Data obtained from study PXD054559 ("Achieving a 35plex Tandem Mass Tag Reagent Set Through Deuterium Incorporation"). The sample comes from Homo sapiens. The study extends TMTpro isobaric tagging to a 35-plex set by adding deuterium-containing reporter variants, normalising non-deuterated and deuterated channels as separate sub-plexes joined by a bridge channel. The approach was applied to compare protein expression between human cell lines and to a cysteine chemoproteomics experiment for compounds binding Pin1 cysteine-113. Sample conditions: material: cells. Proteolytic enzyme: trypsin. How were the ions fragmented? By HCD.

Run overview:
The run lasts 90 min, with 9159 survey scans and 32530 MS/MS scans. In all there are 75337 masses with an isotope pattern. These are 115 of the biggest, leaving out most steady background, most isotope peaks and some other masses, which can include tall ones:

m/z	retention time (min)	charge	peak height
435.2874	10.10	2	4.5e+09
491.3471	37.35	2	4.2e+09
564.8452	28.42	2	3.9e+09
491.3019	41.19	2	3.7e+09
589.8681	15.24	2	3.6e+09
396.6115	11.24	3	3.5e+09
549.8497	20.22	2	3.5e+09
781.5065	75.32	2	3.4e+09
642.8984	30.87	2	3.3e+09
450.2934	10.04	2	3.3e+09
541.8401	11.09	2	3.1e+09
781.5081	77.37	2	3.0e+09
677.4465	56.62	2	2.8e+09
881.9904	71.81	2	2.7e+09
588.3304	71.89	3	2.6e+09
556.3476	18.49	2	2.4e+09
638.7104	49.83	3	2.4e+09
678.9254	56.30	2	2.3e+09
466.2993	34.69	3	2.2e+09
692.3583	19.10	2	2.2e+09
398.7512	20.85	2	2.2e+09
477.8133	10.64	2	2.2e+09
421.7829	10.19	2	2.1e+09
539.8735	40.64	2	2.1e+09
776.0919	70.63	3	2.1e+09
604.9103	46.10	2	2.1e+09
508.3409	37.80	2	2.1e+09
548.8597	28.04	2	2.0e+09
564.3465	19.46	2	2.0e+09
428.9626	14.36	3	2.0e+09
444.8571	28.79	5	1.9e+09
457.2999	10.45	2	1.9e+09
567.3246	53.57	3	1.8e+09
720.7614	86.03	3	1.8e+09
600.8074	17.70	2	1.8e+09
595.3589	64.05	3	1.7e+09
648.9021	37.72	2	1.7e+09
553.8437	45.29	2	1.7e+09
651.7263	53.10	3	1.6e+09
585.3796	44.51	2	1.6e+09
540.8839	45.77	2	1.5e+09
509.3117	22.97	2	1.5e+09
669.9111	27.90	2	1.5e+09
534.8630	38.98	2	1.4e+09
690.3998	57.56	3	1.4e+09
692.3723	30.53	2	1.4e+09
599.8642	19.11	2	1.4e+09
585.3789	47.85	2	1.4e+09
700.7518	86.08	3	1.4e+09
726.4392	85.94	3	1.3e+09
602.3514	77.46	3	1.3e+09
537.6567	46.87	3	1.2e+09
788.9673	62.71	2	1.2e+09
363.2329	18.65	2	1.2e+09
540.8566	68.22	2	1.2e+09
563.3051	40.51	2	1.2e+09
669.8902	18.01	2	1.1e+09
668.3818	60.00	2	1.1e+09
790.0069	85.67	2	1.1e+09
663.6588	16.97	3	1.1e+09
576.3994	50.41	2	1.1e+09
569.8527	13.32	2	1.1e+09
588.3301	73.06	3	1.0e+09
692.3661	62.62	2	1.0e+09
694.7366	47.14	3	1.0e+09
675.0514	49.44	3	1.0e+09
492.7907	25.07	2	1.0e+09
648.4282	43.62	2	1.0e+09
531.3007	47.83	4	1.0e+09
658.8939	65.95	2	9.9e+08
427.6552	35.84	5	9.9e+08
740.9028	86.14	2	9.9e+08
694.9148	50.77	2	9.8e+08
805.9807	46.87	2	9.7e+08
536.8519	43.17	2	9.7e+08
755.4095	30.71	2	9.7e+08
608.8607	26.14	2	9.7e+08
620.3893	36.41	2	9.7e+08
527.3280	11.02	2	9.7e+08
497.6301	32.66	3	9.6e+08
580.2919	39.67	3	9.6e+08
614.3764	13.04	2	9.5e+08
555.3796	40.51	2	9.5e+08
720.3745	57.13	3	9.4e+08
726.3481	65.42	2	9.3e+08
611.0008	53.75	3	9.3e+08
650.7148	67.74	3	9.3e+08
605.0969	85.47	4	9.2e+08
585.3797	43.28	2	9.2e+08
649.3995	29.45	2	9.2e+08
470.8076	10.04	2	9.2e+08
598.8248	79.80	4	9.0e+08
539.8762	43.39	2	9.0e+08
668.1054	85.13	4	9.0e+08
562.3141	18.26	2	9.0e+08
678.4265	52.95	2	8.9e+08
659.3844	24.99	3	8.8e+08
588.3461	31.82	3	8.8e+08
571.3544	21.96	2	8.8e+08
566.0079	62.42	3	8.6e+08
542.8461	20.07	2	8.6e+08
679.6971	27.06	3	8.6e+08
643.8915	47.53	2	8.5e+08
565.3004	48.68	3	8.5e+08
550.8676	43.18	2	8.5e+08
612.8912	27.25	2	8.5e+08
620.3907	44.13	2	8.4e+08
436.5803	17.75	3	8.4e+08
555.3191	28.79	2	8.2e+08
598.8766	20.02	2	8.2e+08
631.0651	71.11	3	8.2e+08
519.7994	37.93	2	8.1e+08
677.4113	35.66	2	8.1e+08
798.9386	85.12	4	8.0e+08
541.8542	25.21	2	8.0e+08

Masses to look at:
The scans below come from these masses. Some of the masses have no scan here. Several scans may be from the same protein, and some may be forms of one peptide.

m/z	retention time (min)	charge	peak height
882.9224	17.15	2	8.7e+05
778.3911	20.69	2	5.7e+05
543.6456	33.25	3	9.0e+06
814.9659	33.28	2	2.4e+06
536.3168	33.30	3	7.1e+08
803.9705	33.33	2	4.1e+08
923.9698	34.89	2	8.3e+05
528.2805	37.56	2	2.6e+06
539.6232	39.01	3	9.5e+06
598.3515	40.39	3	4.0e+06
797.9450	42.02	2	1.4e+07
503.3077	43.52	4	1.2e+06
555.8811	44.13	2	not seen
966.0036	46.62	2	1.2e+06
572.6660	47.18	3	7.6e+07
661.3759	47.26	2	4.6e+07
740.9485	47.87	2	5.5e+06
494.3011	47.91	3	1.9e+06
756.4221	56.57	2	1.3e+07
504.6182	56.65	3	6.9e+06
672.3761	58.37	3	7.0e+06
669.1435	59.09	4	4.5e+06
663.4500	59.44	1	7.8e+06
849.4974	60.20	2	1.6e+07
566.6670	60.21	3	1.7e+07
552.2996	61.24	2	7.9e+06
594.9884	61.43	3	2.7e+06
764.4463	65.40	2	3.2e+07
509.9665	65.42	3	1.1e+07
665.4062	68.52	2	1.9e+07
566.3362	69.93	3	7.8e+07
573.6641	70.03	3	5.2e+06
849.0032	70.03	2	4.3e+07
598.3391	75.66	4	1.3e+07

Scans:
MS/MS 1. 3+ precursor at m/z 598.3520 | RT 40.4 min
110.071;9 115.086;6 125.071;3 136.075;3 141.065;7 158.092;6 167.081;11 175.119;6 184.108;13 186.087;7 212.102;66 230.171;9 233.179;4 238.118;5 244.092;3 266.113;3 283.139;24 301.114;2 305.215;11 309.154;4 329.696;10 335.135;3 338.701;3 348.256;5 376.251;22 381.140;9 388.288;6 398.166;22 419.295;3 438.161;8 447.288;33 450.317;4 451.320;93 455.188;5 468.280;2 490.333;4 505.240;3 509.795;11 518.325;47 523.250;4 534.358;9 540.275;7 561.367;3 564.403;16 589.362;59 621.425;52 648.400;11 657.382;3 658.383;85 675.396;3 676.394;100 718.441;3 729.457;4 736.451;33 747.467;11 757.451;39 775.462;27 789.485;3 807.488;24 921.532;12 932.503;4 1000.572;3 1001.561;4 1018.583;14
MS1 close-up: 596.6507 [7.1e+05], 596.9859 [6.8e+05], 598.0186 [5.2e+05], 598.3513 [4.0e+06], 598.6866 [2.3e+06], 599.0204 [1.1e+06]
Candidate peptides:
- (+304.21)-AAAASVPNADGLK(+304.21) 0.99
From: SH3 and PX domain-containing protein 2B (SH3PXD2B, A1X283)
Fragment assignments:
y1: 451.320
y2: 564.403
y3: 621.425
y4: 736.451
y5: 807.488
y6: 921.532
y7: 1018.583
y7++: 509.795
b1: 376.251
b2: 447.288
b3: 518.325
b4: 589.362
b5: 676.394
b6: 775.462
y4-H2O: 718.441
y5-H2O: 789.485
y7-H2O: 1000.572
y7-NH3: 1001.561
b5-H2O: 658.383
b6-H2O: 757.451
a1: 348.256
a2: 419.295
a3: 490.333
a4: 561.367
a5: 648.400
a6: 747.467
NA-CO internal: 158.092
PN-CO internal: 184.108
NA internal: 186.087
PN internal: 212.102
ADG internal: 244.092
PNA internal: 283.139
NAD internal: 301.114
PNAD internal: 398.166
PNADG internal: 455.188
intact tag: 305.215

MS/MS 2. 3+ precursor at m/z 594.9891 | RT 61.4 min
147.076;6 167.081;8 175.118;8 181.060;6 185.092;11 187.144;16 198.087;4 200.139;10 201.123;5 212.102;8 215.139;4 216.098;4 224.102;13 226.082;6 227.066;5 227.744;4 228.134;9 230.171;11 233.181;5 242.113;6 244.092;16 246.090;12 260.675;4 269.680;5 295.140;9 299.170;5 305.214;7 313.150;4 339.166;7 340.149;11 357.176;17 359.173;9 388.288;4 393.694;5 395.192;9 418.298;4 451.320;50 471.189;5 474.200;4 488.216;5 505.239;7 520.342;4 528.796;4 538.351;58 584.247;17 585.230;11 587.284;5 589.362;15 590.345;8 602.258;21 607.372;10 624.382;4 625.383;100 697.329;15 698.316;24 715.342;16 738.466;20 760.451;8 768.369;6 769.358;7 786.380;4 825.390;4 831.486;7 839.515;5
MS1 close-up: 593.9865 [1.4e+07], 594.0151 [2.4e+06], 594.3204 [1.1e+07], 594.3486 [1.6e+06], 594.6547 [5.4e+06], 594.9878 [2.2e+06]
Candidate peptides:
- QDLMNIAGTTLSSK(+304.21) 0.99
From: T-complex protein 1 subunit beta (CCT2, P78371)
Fragment assignments:
y1: 451.320
y2: 538.351
y2++: 269.680
y3: 625.383
y4: 738.466
y5: 839.515
b2: 244.092
b3: 357.176
b4: 488.216
b5: 602.258
b6: 715.342
b7: 786.380
y2-H2O: 520.342
y2-H2O++: 260.675
y3-H2O: 607.372
b2-H2O: 226.082
b2-NH3: 227.066
b3-H2O: 339.166
b3-NH3: 340.149
b4-NH3: 471.189
b5-H2O: 584.247
b5-NH3: 585.230
b6-H2O: 697.329
b6-NH3: 698.316
b7-H2O: 768.369
b7-NH3: 769.358
b8-H2O: 825.390
a2: 216.098
TL-CO internal: 187.144
NI-CO internal: 200.139
LS internal: 201.123
TL internal: 215.139
NI internal: 228.134
MN internal: 246.090
NIA internal: 299.170
LMN internal: 359.173
DLMN internal: 474.200
intact tag: 305.214

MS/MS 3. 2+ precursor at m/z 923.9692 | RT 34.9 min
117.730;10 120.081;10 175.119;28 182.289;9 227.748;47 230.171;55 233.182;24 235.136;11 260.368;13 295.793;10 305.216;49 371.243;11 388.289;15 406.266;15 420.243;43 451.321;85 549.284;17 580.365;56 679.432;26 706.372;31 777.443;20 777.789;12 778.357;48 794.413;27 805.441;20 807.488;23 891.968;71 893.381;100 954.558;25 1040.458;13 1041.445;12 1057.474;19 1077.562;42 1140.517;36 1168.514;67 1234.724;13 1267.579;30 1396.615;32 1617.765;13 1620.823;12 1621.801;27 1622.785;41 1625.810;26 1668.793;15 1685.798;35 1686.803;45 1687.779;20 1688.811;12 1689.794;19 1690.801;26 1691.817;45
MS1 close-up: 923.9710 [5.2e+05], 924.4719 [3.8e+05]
Candidate peptides:
- (+304.21)-DENDDFQVEK(+304.21) 0.99
From: Fanconi anemia group J protein (BRIP1, Q9BX63)
Fragment assignments:
y1: 451.321
y2: 580.365
y3: 679.432
y4: 807.488
y5: 954.558
b1: 420.243
b2: 549.284
b4: 778.357
b5: 893.381
b6: 1040.458
b7: 1168.514
b8: 1267.579
b9: 1396.615
a7: 1140.517
imm F: 120.081
intact tag: 305.216

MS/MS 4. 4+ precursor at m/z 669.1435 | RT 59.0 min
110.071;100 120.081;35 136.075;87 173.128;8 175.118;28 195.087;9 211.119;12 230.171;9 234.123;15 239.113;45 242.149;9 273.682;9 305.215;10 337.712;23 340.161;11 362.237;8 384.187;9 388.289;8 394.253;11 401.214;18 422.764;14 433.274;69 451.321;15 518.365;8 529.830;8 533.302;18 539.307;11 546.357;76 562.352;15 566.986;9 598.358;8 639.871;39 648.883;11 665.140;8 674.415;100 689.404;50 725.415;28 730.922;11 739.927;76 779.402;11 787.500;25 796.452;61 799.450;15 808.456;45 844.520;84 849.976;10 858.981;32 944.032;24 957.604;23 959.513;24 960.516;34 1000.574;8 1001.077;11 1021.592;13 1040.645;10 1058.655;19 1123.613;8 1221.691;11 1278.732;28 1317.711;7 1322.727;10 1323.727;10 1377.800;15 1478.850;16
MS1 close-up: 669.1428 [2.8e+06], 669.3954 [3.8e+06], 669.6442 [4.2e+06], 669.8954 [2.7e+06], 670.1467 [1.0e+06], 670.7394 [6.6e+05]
Candidate peptides:
- (+304.21)-GAIQLGITHTVGSLSTK(+304.21)PER 0.99
From: Phosphatidylinositol 4-phosphate 5-kinase type-1 alpha (PIP5K1A, Q99755)
Fragment assignments:
y1: 175.118
y3: 401.214
y6: 1021.592
y9: 1278.732
y9++: 639.871
y10: 1377.800
y10++: 689.404
y11: 1478.850
y11++: 739.927
y12++: 808.456
y12+++: 539.307
y13++: 858.981
y15++: 944.032
y16++: 1000.574
b1: 362.237
b2: 433.274
b3: 546.357
b4: 674.415
b5: 787.500
b6: 844.520
b7: 957.604
b8: 1058.655
b9++: 598.358
b10++: 648.883
y3-NH3: 384.187
y11-H2O++: 730.922
y12-H2O++: 799.450
y13-H2O++: 849.976
b8-H2O: 1040.645
a3: 518.365
TH-CO internal: 211.119
TH internal: 239.113
IQ internal: 242.149
THT internal: 340.161
imm H: 110.071
intact tag: 305.215
y16++ isotope: 1001.077

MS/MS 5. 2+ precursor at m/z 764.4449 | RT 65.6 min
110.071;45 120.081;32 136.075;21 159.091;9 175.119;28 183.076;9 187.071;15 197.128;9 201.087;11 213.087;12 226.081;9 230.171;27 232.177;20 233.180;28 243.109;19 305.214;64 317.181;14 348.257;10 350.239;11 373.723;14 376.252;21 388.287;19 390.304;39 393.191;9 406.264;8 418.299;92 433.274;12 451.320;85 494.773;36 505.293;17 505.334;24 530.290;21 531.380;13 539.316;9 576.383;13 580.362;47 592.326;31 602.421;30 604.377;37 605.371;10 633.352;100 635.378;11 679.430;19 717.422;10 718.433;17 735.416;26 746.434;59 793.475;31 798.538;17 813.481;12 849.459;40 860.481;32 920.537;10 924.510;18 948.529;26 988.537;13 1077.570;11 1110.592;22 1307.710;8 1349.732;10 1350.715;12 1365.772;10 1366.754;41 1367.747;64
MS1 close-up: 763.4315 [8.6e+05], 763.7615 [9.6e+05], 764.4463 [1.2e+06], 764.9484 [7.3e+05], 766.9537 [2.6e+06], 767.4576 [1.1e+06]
Candidate peptides:
- (+304.21)-LWMNVEK(+304.21) 0.99
From: CUB domain-containing protein 1 (CDCP1, Q9H5V8)
Fragment assignments:
y1: 451.320
y2: 580.362
y3: 679.430
y4: 793.475
y5: 924.510
y6: 1110.592
b1: 418.299
b2: 604.377
b3: 735.416
b4: 849.459
b5: 948.529
b6: 1077.570
a1: 390.304
a2: 576.383
a5: 920.537
imm W: 159.091
intact tag: 305.214

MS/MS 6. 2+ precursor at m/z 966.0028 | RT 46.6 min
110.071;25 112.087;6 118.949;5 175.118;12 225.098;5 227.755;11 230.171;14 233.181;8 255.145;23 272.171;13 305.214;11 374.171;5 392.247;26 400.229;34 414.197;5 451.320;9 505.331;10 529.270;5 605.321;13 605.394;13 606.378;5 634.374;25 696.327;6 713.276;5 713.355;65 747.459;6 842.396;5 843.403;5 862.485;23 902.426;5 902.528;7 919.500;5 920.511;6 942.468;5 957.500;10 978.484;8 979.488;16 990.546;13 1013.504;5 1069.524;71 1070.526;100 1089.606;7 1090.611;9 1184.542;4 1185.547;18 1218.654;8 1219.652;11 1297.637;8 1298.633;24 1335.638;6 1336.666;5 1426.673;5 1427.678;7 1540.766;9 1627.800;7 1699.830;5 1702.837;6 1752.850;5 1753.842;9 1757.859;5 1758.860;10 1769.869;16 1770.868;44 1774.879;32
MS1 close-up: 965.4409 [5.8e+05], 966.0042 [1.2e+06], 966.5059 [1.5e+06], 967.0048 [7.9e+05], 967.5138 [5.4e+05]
Candidate peptides:
- (+304.21)-SLELN(+0.98)GAVEPSEGAPR 0.99
From: Striatin-4 (STRN4, Q9NRL3)
Fragment assignments:
y1: 175.118
y2: 272.171
y4: 400.229
y5: 529.270
y7: 713.355
y8: 842.396
y11: 1069.524
y12: 1184.542
y13: 1297.637
y14: 1426.673
b1: 392.247
b2: 505.331
b3: 634.374
b4: 747.459
b5: 862.485
b6: 919.500
b7: 990.546
b8: 1089.606
b9: 1218.654
y2-NH3: 255.145
y7-NH3: 696.327
a3: 606.378
prec-NH3++: 957.500
imm R-NH3: 112.087
intact tag: 305.214
b6 isotope: 920.511
b8 isotope: 1090.611
b9 isotope: 1219.652
y14 isotope: 1427.678

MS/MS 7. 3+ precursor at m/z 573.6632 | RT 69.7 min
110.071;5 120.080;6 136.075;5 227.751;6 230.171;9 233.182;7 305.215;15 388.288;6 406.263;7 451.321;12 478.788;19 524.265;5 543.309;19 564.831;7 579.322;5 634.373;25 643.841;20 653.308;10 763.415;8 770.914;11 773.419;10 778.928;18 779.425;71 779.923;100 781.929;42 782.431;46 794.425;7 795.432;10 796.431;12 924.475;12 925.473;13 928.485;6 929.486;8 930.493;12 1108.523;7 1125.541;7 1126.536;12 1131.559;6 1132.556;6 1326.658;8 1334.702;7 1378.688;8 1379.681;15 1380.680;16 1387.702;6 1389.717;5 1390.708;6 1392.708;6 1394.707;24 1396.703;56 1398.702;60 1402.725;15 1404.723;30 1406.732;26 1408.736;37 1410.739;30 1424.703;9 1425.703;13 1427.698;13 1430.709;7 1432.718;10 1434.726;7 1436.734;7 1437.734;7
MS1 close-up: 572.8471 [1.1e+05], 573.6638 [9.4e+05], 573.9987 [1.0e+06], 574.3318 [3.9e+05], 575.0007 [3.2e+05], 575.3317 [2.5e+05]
Candidate peptides: unassigned

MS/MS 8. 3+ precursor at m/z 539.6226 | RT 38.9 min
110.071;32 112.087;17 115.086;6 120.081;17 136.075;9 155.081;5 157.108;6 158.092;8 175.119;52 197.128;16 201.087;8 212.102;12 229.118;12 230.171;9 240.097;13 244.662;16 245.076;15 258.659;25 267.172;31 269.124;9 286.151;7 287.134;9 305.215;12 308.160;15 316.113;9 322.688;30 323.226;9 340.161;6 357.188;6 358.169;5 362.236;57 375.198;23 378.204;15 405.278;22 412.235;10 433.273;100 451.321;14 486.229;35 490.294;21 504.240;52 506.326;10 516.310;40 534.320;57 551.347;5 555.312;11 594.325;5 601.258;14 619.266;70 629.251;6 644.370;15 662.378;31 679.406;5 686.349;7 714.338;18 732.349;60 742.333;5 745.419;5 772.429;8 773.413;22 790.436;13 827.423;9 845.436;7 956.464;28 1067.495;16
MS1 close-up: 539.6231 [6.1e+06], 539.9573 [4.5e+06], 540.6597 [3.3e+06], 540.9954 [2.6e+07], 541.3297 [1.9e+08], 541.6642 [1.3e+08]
Candidate peptides: none found

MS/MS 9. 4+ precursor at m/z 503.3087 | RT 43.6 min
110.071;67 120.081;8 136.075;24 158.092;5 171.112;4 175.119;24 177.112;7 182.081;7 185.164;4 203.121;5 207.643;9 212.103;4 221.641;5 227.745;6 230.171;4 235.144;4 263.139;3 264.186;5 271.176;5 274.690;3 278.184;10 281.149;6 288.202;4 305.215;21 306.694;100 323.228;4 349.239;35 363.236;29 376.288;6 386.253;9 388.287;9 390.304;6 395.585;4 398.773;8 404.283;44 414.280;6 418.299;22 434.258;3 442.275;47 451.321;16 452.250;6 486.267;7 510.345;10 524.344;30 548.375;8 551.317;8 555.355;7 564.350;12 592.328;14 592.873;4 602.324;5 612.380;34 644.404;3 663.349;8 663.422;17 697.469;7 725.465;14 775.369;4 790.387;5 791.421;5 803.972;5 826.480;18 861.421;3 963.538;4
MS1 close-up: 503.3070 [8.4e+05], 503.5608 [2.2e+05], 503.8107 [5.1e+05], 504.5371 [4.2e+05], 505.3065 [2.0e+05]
Candidate peptides:
- (+304.21)-VPNK(+304.21)HYVYIIR 0.99
From: SH3 and PX domain-containing protein 2B (SH3PXD2B, A1X283)
Fragment assignments:
y1: 175.119
y2: 288.202
y4: 564.350
y5: 663.422
y6: 826.480
y7: 963.538
y10++: 803.972
b1: 404.283
b4++: 524.344
b5++: 592.873
b5+++: 395.585
y1-NH3: 158.092
y2-NH3: 271.176
a1: 376.288
PNK(+304.21) internal: 644.404
imm H: 110.071
imm Y: 136.075
intact tag: 305.215

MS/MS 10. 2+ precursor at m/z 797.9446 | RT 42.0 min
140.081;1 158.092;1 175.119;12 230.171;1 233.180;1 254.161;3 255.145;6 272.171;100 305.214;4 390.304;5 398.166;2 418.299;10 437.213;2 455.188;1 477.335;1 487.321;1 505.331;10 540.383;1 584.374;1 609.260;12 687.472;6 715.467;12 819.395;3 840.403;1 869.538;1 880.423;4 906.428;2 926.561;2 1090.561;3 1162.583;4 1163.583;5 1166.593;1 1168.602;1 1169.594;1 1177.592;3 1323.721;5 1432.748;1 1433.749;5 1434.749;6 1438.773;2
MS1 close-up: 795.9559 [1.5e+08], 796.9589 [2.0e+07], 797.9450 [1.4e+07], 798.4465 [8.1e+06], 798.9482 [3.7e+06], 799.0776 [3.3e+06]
Candidate peptides:
- (+304.21)-LSPLPGGPGAGDPR 0.99
From: NGFI-A-binding protein 2 (NAB2, Q15742)
Fragment assignments:
y1: 175.119
y2: 272.171
y10: 880.423
y12: 1090.561
y13: 1177.592
b1: 418.299
b2: 505.331
b4: 715.467
b6: 869.538
b7: 926.561
b12: 1323.721
y1-NH3: 158.092
y2-H2O: 254.161
y2-NH3: 255.145
b2-H2O: 487.321
b3-H2O: 584.374
a1: 390.304
a2: 477.335
a4: 687.472
PGAGD internal: 398.166
PGGPGA internal: 437.213
intact tag: 305.214

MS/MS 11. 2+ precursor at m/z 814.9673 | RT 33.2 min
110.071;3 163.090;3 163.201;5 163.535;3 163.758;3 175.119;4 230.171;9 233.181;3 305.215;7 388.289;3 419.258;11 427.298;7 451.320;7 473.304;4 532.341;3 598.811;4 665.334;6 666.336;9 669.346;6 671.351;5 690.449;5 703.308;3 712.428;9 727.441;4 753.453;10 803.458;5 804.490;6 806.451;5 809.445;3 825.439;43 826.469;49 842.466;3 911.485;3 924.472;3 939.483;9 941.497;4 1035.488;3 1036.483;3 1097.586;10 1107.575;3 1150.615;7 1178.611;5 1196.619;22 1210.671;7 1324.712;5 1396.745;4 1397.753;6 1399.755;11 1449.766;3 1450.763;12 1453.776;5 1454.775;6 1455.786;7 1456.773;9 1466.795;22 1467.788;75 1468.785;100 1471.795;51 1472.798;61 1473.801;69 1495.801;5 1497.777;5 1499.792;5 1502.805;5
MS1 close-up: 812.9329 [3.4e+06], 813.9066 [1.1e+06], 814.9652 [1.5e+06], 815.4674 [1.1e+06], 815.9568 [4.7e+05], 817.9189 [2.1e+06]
Candidate peptides:
- (+304.21)-NIGVDNPAAK(+304.21) plus a sodium ion in place of a proton (+21.982 Da), site not determined 0.90
From: T-complex protein 1 subunit beta (CCT2, P78371)
Fragment assignments:
y1: 451.320
y4: 690.449
y5: 804.490
y6: 941.497
y8: 1097.586
y9: 1210.671
b1: 419.258
b2: 532.341
b5: 825.439
b6: 939.483
b8: 1107.575
b9: 1178.611
y6-NH3: 924.472
a6: 911.485
a9: 1150.615
prec-NH3++: 806.451
intact tag: 305.215

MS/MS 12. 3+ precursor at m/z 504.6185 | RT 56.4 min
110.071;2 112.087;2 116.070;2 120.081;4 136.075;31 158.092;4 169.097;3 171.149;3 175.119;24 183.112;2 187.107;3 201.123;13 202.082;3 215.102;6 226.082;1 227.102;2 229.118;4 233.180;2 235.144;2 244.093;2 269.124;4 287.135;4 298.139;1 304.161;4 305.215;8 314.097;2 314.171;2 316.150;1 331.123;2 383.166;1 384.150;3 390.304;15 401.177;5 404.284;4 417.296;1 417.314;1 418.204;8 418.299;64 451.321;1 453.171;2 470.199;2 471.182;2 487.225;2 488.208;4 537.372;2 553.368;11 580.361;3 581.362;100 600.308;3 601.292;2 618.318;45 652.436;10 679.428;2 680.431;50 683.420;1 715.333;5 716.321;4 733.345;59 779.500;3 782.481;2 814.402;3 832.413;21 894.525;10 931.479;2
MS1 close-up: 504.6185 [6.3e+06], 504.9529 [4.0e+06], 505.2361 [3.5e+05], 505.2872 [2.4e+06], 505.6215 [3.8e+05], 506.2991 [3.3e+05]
Candidate peptides:
- (+304.21)-IYVVDLSNER 0.99
From: CUB domain-containing protein 1 (CDCP1, Q9H5V8)
Fragment assignments:
y1: 175.119
y2: 304.161
y3: 418.204
y5: 618.318
y6: 733.345
y7: 832.413
y8: 931.479
b1: 418.299
b2: 581.362
b3: 680.431
b4: 779.500
b5: 894.525
y1-NH3: 158.092
y2-NH3: 287.135
y3-NH3: 401.177
y4-H2O: 487.225
y4-NH3: 488.208
y5-H2O: 600.308
y5-NH3: 601.292
y6-H2O: 715.333
y6-NH3: 716.321
y7-H2O: 814.402
a1: 390.304
a2: 553.368
a3: 652.436
LS-H2O internal: 183.112
VD-CO internal: 187.107
LS internal: 201.123
SN internal: 202.082
VD internal: 215.102
NE-H2O internal: 226.082
DL internal: 229.118
NE internal: 244.093
DLS-H2O internal: 298.139
VVD internal: 314.171
DLS internal: 316.150
SNE internal: 331.123
imm R-NH3: 112.087
imm Y: 136.075
intact tag: 305.215

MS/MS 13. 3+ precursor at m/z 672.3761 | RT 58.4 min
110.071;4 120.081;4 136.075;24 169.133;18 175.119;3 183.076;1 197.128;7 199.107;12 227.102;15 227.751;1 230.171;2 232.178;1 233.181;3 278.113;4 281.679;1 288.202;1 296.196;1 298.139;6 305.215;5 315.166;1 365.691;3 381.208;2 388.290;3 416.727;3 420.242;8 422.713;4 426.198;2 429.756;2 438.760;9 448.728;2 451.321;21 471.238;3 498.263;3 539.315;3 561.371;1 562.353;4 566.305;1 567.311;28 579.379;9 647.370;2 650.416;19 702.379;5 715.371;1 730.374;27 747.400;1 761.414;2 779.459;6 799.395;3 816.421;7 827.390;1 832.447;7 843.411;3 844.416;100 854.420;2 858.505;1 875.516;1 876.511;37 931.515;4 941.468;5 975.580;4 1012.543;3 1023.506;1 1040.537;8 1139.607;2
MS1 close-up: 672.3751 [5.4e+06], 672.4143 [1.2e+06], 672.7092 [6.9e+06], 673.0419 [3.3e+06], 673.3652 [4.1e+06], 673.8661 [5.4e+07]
Candidate peptides:
- (+304.21)-DFYNPVVPEAQK(+304.21) 0.99
From: Claudin-3 (CLDN3, O15551)
Fragment assignments:
y1: 451.321
y2: 579.379
y3: 650.416
y4: 779.459
y5: 876.511
y5++: 438.760
y6: 975.580
b1: 420.242
b2: 567.311
b3: 730.374
b4: 844.416
b5: 941.468
b6: 1040.537
b7: 1139.607
y2-H2O: 561.371
y2-NH3: 562.353
y2-NH3++: 281.679
y5-H2O: 858.505
y5-H2O++: 429.756
b4-NH3: 827.390
b6-NH3: 1023.506
a2: 539.315
a3: 702.379
a4: 816.421
a6: 1012.543
PV-CO internal: 169.133
PV internal: 197.128
PE-CO internal: 199.107
PE internal: 227.102
YN internal: 278.113
PVV internal: 296.196
PEA internal: 298.139
PEAQ internal: 426.198
imm F: 120.081
imm Y: 136.075
intact tag: 305.215

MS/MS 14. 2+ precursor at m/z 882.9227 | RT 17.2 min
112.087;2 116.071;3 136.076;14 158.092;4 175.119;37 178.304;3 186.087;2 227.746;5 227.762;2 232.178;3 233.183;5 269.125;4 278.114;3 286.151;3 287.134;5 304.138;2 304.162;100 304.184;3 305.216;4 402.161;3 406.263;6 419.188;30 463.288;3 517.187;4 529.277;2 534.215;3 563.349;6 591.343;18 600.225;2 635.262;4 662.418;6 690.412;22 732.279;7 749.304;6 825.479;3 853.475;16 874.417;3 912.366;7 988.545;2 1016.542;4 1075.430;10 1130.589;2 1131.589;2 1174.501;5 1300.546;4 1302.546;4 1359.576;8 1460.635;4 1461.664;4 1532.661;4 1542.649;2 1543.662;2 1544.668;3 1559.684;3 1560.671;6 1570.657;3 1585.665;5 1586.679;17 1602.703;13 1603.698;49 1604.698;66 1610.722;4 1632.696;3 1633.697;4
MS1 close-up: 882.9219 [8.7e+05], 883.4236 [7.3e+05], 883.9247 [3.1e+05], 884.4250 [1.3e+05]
Candidate peptides:
- (+304.21)-TGQVYYNTDDER 0.99
From: Grainyhead-like protein 2 homolog (GRHL2, Q6ISB3)
Fragment assignments:
y1: 175.119
y2: 304.162
y3: 419.188
y4: 534.215
y5: 635.262
y6: 749.304
y7: 912.366
y8: 1075.430
y9: 1174.501
y10: 1302.546
y11: 1359.576
b1: 406.263
b2: 463.288
b3: 591.343
b4: 690.412
b5: 853.475
b6: 1016.542
b7: 1130.589
b10: 1461.664
y1-NH3: 158.092
y2-H2O: 286.151
y2-NH3: 287.134
y3-NH3: 402.161
y4-NH3: 517.187
y6-NH3: 732.279
a3: 563.349
a4: 662.418
a5: 825.479
a6: 988.545
prec-NH3++: 874.417
GQ internal: 186.087
YN internal: 278.114
imm R-NH3: 112.087
imm Y: 136.076
intact tag: 305.216
b7 isotope: 1131.589

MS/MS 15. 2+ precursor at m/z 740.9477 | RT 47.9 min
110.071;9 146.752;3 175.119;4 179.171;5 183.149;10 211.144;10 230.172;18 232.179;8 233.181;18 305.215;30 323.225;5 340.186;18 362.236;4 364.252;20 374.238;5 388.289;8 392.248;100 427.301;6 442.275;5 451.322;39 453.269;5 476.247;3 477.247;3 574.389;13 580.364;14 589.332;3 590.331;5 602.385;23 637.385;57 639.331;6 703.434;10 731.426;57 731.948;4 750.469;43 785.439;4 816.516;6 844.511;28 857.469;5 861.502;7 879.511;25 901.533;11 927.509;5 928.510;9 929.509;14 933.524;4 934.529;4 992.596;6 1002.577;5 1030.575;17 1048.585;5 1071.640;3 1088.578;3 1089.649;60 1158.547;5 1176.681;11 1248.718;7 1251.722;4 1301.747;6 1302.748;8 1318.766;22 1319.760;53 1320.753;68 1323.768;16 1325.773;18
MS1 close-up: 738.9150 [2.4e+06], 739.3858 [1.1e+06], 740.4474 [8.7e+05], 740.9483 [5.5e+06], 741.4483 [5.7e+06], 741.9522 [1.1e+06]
Candidate peptides:
- (+304.21)-SPLELGEK(+304.21) 0.99
From: NGFI-A-binding protein 2 (NAB2, Q15742)
Fragment assignments:
y1: 451.322
y2: 580.364
y3: 637.385
y4: 750.469
y5: 879.511
y6: 992.596
y7: 1089.649
b1: 392.248
b3: 602.385
b4: 731.426
b5: 844.511
b6: 901.533
b7: 1030.575
y5-H2O: 861.502
y7-H2O: 1071.640
a1: 364.252
a3: 574.389
a4: 703.434
a5: 816.516
a7: 1002.577
prec-H2O++: 731.948
PL-CO internal: 183.149
PL internal: 211.144
PLE internal: 340.186
PLEL internal: 453.269
PLELGE internal: 639.331
intact tag: 305.215

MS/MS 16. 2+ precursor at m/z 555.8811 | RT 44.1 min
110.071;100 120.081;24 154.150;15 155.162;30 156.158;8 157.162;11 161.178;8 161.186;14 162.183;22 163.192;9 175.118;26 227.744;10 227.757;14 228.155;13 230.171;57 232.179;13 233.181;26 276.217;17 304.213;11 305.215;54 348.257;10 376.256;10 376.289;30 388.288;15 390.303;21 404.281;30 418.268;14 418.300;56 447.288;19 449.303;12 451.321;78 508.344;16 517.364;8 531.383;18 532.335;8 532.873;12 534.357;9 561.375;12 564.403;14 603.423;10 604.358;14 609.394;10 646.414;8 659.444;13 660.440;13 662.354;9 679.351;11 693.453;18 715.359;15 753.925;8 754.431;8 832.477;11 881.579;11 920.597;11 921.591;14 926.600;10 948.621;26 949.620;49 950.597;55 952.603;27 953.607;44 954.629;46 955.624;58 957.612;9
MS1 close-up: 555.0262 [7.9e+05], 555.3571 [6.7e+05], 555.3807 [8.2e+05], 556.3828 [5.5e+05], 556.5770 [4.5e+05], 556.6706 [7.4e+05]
Candidate peptides: no reliable match

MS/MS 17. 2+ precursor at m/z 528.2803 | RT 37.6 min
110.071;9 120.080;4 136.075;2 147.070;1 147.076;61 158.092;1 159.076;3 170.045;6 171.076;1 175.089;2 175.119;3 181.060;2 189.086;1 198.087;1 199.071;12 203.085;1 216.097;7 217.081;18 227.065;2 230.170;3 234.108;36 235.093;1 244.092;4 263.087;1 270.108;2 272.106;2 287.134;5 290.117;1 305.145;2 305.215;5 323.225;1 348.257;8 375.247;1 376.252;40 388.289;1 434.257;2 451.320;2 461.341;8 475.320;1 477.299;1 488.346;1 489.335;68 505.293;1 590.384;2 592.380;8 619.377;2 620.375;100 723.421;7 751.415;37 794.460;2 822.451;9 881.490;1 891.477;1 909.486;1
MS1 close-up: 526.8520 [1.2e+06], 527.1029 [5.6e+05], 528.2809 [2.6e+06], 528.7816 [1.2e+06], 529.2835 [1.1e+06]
Candidate peptides:
- (+304.21)-AIMMASQ 0.98
From: Acetyl-CoA acetyltransferase, mitochondrial (ACAT1, P24752)
Fragment assignments:
y1: 147.076
y2: 234.108
y3: 305.145
b1: 376.252
b2: 489.335
b3: 620.375
b4: 751.415
b5: 822.451
b6: 909.486
y2-H2O: 216.097
y2-NH3: 217.081
y3-H2O: 287.134
b6-H2O: 891.477
a1: 348.257
a2: 461.341
a3: 592.380
a4: 723.421
a5: 794.460
a6: 881.490
AS internal: 159.076
MA-CO internal: 175.089
MA internal: 203.085
MM-CO internal: 235.093
MM internal: 263.087
MAS-H2O internal: 272.106
MAS internal: 290.117
intact tag: 305.215

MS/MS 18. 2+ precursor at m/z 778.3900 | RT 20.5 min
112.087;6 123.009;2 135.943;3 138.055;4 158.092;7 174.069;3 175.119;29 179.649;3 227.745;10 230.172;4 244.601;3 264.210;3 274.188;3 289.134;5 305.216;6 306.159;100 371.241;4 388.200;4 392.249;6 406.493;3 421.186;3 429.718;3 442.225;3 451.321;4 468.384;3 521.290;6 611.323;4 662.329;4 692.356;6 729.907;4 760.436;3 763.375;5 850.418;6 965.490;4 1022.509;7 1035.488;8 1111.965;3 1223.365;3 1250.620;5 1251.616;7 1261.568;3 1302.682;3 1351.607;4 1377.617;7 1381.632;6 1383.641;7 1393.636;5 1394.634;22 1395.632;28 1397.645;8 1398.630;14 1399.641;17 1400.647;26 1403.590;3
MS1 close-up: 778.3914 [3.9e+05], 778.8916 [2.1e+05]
Candidate peptides:
- (+304.21)-SEGNTTAGLDMR 0.99
From: T-complex protein 1 subunit beta (CCT2, P78371)
Fragment assignments:
y1: 175.119
y2: 306.159
y3: 421.186
y6: 662.329
y7: 763.375
y10: 1035.488
b1: 392.249
b2: 521.290
b4: 692.356
b7: 965.490
b8: 1022.509
b10: 1250.620
y1-NH3: 158.092
y2-NH3: 289.134
imm R-NH3: 112.087
intact tag: 305.216
b10 isotope: 1251.616

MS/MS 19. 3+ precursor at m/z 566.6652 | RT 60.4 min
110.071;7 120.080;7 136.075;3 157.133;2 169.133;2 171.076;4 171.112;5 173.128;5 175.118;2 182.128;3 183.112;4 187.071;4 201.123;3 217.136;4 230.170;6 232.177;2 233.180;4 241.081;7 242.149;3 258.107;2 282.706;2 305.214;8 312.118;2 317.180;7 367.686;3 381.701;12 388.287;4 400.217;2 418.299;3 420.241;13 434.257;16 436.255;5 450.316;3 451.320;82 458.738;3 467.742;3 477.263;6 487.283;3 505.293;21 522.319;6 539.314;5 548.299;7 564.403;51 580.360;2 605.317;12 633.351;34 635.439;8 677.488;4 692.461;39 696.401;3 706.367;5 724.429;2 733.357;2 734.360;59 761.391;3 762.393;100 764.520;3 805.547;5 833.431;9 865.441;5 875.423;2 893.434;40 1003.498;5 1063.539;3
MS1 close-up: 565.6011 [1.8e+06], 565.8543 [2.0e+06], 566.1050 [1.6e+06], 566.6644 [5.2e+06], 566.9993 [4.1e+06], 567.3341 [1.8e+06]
Candidate peptides:
- (+304.21)-GDAGEVTSLLK(+304.21) 0.90
From: NGFI-A-binding protein 2 (NAB2, Q15742)
Fragment assignments:
y1: 451.320
y2: 564.403
y2++: 282.706
y3: 677.488
y4: 764.520
b2: 477.263
b3: 548.299
b4: 605.317
b5: 734.360
b6: 833.431
b8-H2O: 1003.498
a5: 706.367
AGE internal: 258.107
intact tag: 305.214
Probable second peptide in the scan: (+304.21)-EAQEMIGALK(+304.21) [z=3] - b2 505.293, b3 633.351, y3 635.439, y4 692.461, b4 762.393, y5 805.547, b5 893.434, b7 1063.539

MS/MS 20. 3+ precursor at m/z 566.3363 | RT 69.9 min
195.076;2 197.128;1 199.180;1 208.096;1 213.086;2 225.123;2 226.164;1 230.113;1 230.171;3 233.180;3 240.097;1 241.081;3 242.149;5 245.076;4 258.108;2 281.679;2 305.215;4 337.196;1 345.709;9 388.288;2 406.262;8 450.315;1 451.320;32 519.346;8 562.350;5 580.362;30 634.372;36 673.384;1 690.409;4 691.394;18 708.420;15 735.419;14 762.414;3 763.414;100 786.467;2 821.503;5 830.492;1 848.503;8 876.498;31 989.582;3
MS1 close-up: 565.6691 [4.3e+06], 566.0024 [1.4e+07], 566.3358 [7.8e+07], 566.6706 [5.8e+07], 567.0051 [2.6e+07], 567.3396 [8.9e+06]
Candidate peptides:
- (+304.21)-TLDEILQEK(+304.21) 0.99
From: Cyclin-dependent kinase 11A (CDK11A, Q9UQ88) (or a close relative)
Fragment assignments:
y1: 451.320
y1++: 226.164
y2: 580.362
y3: 708.420
y4: 821.503
b1: 406.262
b2: 519.346
b3: 634.372
b4: 763.414
b5: 876.498
b6: 989.582
y2-H2O: 562.350
y2-H2O++: 281.679
y3-H2O: 690.409
y3-NH3: 691.394
y3-H2O++: 345.709
a4: 735.419
a5: 848.503
QE-CO internal: 230.113
QE-H2O internal: 240.097
LQ internal: 242.149
DE internal: 245.076
QE internal: 258.108
intact tag: 305.215

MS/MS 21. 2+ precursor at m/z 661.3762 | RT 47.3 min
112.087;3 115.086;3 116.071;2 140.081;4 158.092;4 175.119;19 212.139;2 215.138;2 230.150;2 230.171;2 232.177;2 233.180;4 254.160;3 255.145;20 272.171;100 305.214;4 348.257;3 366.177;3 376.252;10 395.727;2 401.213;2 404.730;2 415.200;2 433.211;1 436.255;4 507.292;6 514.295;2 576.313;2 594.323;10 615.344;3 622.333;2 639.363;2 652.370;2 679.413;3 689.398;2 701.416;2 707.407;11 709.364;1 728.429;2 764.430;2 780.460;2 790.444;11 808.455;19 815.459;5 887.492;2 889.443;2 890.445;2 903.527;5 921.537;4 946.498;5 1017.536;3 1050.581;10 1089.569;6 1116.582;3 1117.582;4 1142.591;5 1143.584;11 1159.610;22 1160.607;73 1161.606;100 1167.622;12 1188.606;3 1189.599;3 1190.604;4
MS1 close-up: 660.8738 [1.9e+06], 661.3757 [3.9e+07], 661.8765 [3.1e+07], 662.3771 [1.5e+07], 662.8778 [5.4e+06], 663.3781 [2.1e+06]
Candidate peptides:
- (+304.21)-AMSLTIEPR 0.99
From: CUB domain-containing protein 1 (CDCP1, Q9H5V8)
Fragment assignments:
y1: 175.119
y2: 272.171
y3: 401.213
y4: 514.295
y5: 615.344
y6: 728.429
y7: 815.459
y8: 946.498
b1: 376.252
b2: 507.292
b3: 594.323
b4: 707.407
b5: 808.455
b6: 921.537
b7: 1050.581
y1-NH3: 158.092
y2-H2O: 254.160
y2-NH3: 255.145
b3-H2O: 576.313
b4-H2O: 689.398
b5-H2O: 790.444
b6-H2O: 903.527
a1: 348.257
a4: 679.413
a5: 780.460
prec-H2O++: 652.370
LT internal: 215.138
MSLT internal: 433.211
imm R-NH3: 112.087
intact tag: 305.214

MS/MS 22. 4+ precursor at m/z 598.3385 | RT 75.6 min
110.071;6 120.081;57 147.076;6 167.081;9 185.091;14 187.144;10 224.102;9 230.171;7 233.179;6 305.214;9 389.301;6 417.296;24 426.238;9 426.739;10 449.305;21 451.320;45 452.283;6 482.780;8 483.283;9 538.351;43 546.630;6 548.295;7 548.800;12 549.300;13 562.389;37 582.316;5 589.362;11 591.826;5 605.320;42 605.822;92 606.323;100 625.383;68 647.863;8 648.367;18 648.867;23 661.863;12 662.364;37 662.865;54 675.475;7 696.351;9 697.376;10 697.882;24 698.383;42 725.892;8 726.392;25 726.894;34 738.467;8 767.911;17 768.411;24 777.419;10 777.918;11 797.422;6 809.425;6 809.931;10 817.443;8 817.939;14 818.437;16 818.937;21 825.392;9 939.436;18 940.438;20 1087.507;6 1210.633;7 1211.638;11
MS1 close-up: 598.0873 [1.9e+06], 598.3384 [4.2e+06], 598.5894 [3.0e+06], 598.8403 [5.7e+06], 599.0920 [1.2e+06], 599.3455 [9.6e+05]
Relative to scan 2, this peptide measures about 607.38 Da heavier. Recurring here: that scan's y1, y2, y3 and y4.
Candidate peptides:
- (+304.21)-FRQDLMNIAGTTLSSK(+304.21) 0.99
From: T-complex protein 1 subunit beta (CCT2, P78371)
Fragment assignments:
y1: 451.320
y2: 538.351
y3: 625.383
y4: 738.467
b1: 452.283
b4++: 426.238
b5++: 482.780
b6++: 548.295
b7++: 605.320
b8++: 661.863
b9++: 697.376
b10++: 725.892
b12-H2O++: 817.939
imm F: 120.081
intact tag: 305.214
b5++ isotope: 483.283
b12-H2O++ isotope: 818.437
b12-H2O++ 2nd isotope: 818.937

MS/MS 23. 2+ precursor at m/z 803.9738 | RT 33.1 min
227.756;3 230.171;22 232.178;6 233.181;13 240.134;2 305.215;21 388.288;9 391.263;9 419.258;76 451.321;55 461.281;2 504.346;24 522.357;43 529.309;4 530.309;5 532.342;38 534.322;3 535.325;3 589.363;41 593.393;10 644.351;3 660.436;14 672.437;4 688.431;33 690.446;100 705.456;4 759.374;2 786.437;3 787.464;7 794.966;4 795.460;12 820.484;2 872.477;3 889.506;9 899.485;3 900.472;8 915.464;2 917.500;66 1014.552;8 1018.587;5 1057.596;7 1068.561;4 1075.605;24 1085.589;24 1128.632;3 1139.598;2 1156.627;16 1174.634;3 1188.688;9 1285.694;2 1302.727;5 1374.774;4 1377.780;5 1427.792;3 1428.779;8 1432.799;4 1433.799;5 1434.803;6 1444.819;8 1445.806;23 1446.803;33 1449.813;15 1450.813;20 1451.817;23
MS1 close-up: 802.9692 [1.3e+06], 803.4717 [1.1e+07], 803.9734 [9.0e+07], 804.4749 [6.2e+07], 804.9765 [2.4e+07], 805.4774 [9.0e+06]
Compared with scan 11, this peptide measures about 21.99 Da lighter. The peaks in common include scan 11's b1, b2, y1 and y4. Moved by the same mass: that scan's b6 to 917.500, b8 to 1085.589, b9 to 1156.627, y8 to 1075.605, y9 to 1188.688.
Candidate peptides:
- (+304.21)-NIGVDNPAAK(+304.21) 0.99
From: T-complex protein 1 subunit beta (CCT2, P78371)
Fragment assignments:
y1: 451.321
y2: 522.357
y3: 593.393
y4: 690.446
y7: 1018.587
y8: 1075.605
y9: 1188.688
b1: 419.258
b2: 532.342
b3: 589.363
b4: 688.431
b6: 917.500
b7: 1014.552
b8: 1085.589
b9: 1156.627
y4-H2O: 672.437
y5-NH3: 787.464
y8-H2O: 1057.596
b5-NH3: 786.437
b6-H2O: 899.485
b6-NH3: 900.472
b8-NH3: 1068.561
b9-NH3: 1139.598
a1: 391.263
a2: 504.346
a4: 660.436
a6: 889.506
a9: 1128.632
prec-H2O++: 794.966
prec-NH3++: 795.460
PAA internal: 240.134
intact tag: 305.215

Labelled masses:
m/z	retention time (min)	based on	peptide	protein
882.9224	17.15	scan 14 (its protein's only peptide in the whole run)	(+304.21)-TGQVYYNTDDER	GRHL2 (rests on one peptide)
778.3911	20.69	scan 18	(+304.21)-SEGNTTAGLDMR	CCT2
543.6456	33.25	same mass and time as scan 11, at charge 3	(+304.21)-NIGVDNPAAK(+304.21) plus a sodium ion in place of a proton (+21.982 Da), site not determined	CCT2
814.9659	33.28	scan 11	(+304.21)-NIGVDNPAAK(+304.21) with a sodium ion in place of a proton (+21.982 Da); the site is not settled	CCT2
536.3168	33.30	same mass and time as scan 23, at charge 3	(+304.21)-NIGVDNPAAK(+304.21)	CCT2
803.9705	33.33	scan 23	(+304.21)-NIGVDNPAAK(+304.21)	CCT2
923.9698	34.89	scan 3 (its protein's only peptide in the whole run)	(+304.21)-DENDDFQVEK(+304.21)	BRIP1 (rests on one peptide)
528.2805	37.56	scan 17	(+304.21)-AIMMASQ	ACAT1
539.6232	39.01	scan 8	unknown	-
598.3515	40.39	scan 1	(+304.21)-AAAASVPNADGLK(+304.21)	SH3PXD2B
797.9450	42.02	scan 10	(+304.21)-LSPLPGGPGAGDPR	NAB2
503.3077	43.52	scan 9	(+304.21)-VPNK(+304.21)HYVYIIR	SH3PXD2B
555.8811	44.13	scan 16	unknown	-
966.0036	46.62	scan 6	(+304.21)-SLELN(+0.98)GAVEPSEGAPR	STRN4
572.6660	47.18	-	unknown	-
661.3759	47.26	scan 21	(+304.21)-AMSLTIEPR	CDCP1
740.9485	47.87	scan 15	(+304.21)-SPLELGEK(+304.21)	NAB2
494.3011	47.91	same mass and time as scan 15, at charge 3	(+304.21)-SPLELGEK(+304.21)	NAB2
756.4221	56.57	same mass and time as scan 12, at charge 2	(+304.21)-IYVVDLSNER	CDCP1
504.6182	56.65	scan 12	(+304.21)-IYVVDLSNER	CDCP1
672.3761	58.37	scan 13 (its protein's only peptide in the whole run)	(+304.21)-DFYNPVVPEAQK(+304.21)	CLDN3 (rests on one peptide)
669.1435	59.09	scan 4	(+304.21)-GAIQLGITHTVGSLSTK(+304.21)PER	PIP5K1A
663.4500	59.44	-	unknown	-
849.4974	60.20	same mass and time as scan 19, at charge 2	(+304.21)-GDAGEVTSLLK(+304.21)	NAB2
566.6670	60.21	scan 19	(+304.21)-GDAGEVTSLLK(+304.21)	NAB2
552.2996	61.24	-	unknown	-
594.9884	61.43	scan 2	QDLMNIAGTTLSSK(+304.21)	CCT2
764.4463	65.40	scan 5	(+304.21)-LWMNVEK(+304.21)	CDCP1
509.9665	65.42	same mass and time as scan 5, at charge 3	(+304.21)-LWMNVEK(+304.21)	CDCP1
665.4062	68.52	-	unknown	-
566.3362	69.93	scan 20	(+304.21)-TLDEILQEK(+304.21)	CDK11A (or a close relative)
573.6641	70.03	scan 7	unknown	-
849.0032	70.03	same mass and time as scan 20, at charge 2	(+304.21)-TLDEILQEK(+304.21)	CDK11A (or a close relative)
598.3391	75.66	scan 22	(+304.21)-FRQDLMNIAGTTLSSK(+304.21)	CCT2

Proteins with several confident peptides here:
- Scans 1 and 9: 2 peptides of SH3 and PX domain-containing protein 2B (SH3PXD2B, A1X283). These scans cover residues 20-30 and 839-851 of its 911 residues.
- Scans 2, 11, 18, 22 and 23: 4 peptides of T-complex protein 1 subunit beta (CCT2, P78371). These scans cover residues 73-82, 155-170 and 470-481 of its 535 residues.
- Scans 5, 12 and 21: 3 peptides of CUB domain-containing protein 1 (CDCP1, Q9H5V8). These scans cover residues 344-362 and 407-413 of its 836 residues.
- Scans 10, 15 and 19: 3 peptides of NGFI-A-binding protein 2 (NAB2, Q15742). These scans cover residues 162-183 and 259-269 of its 525 residues.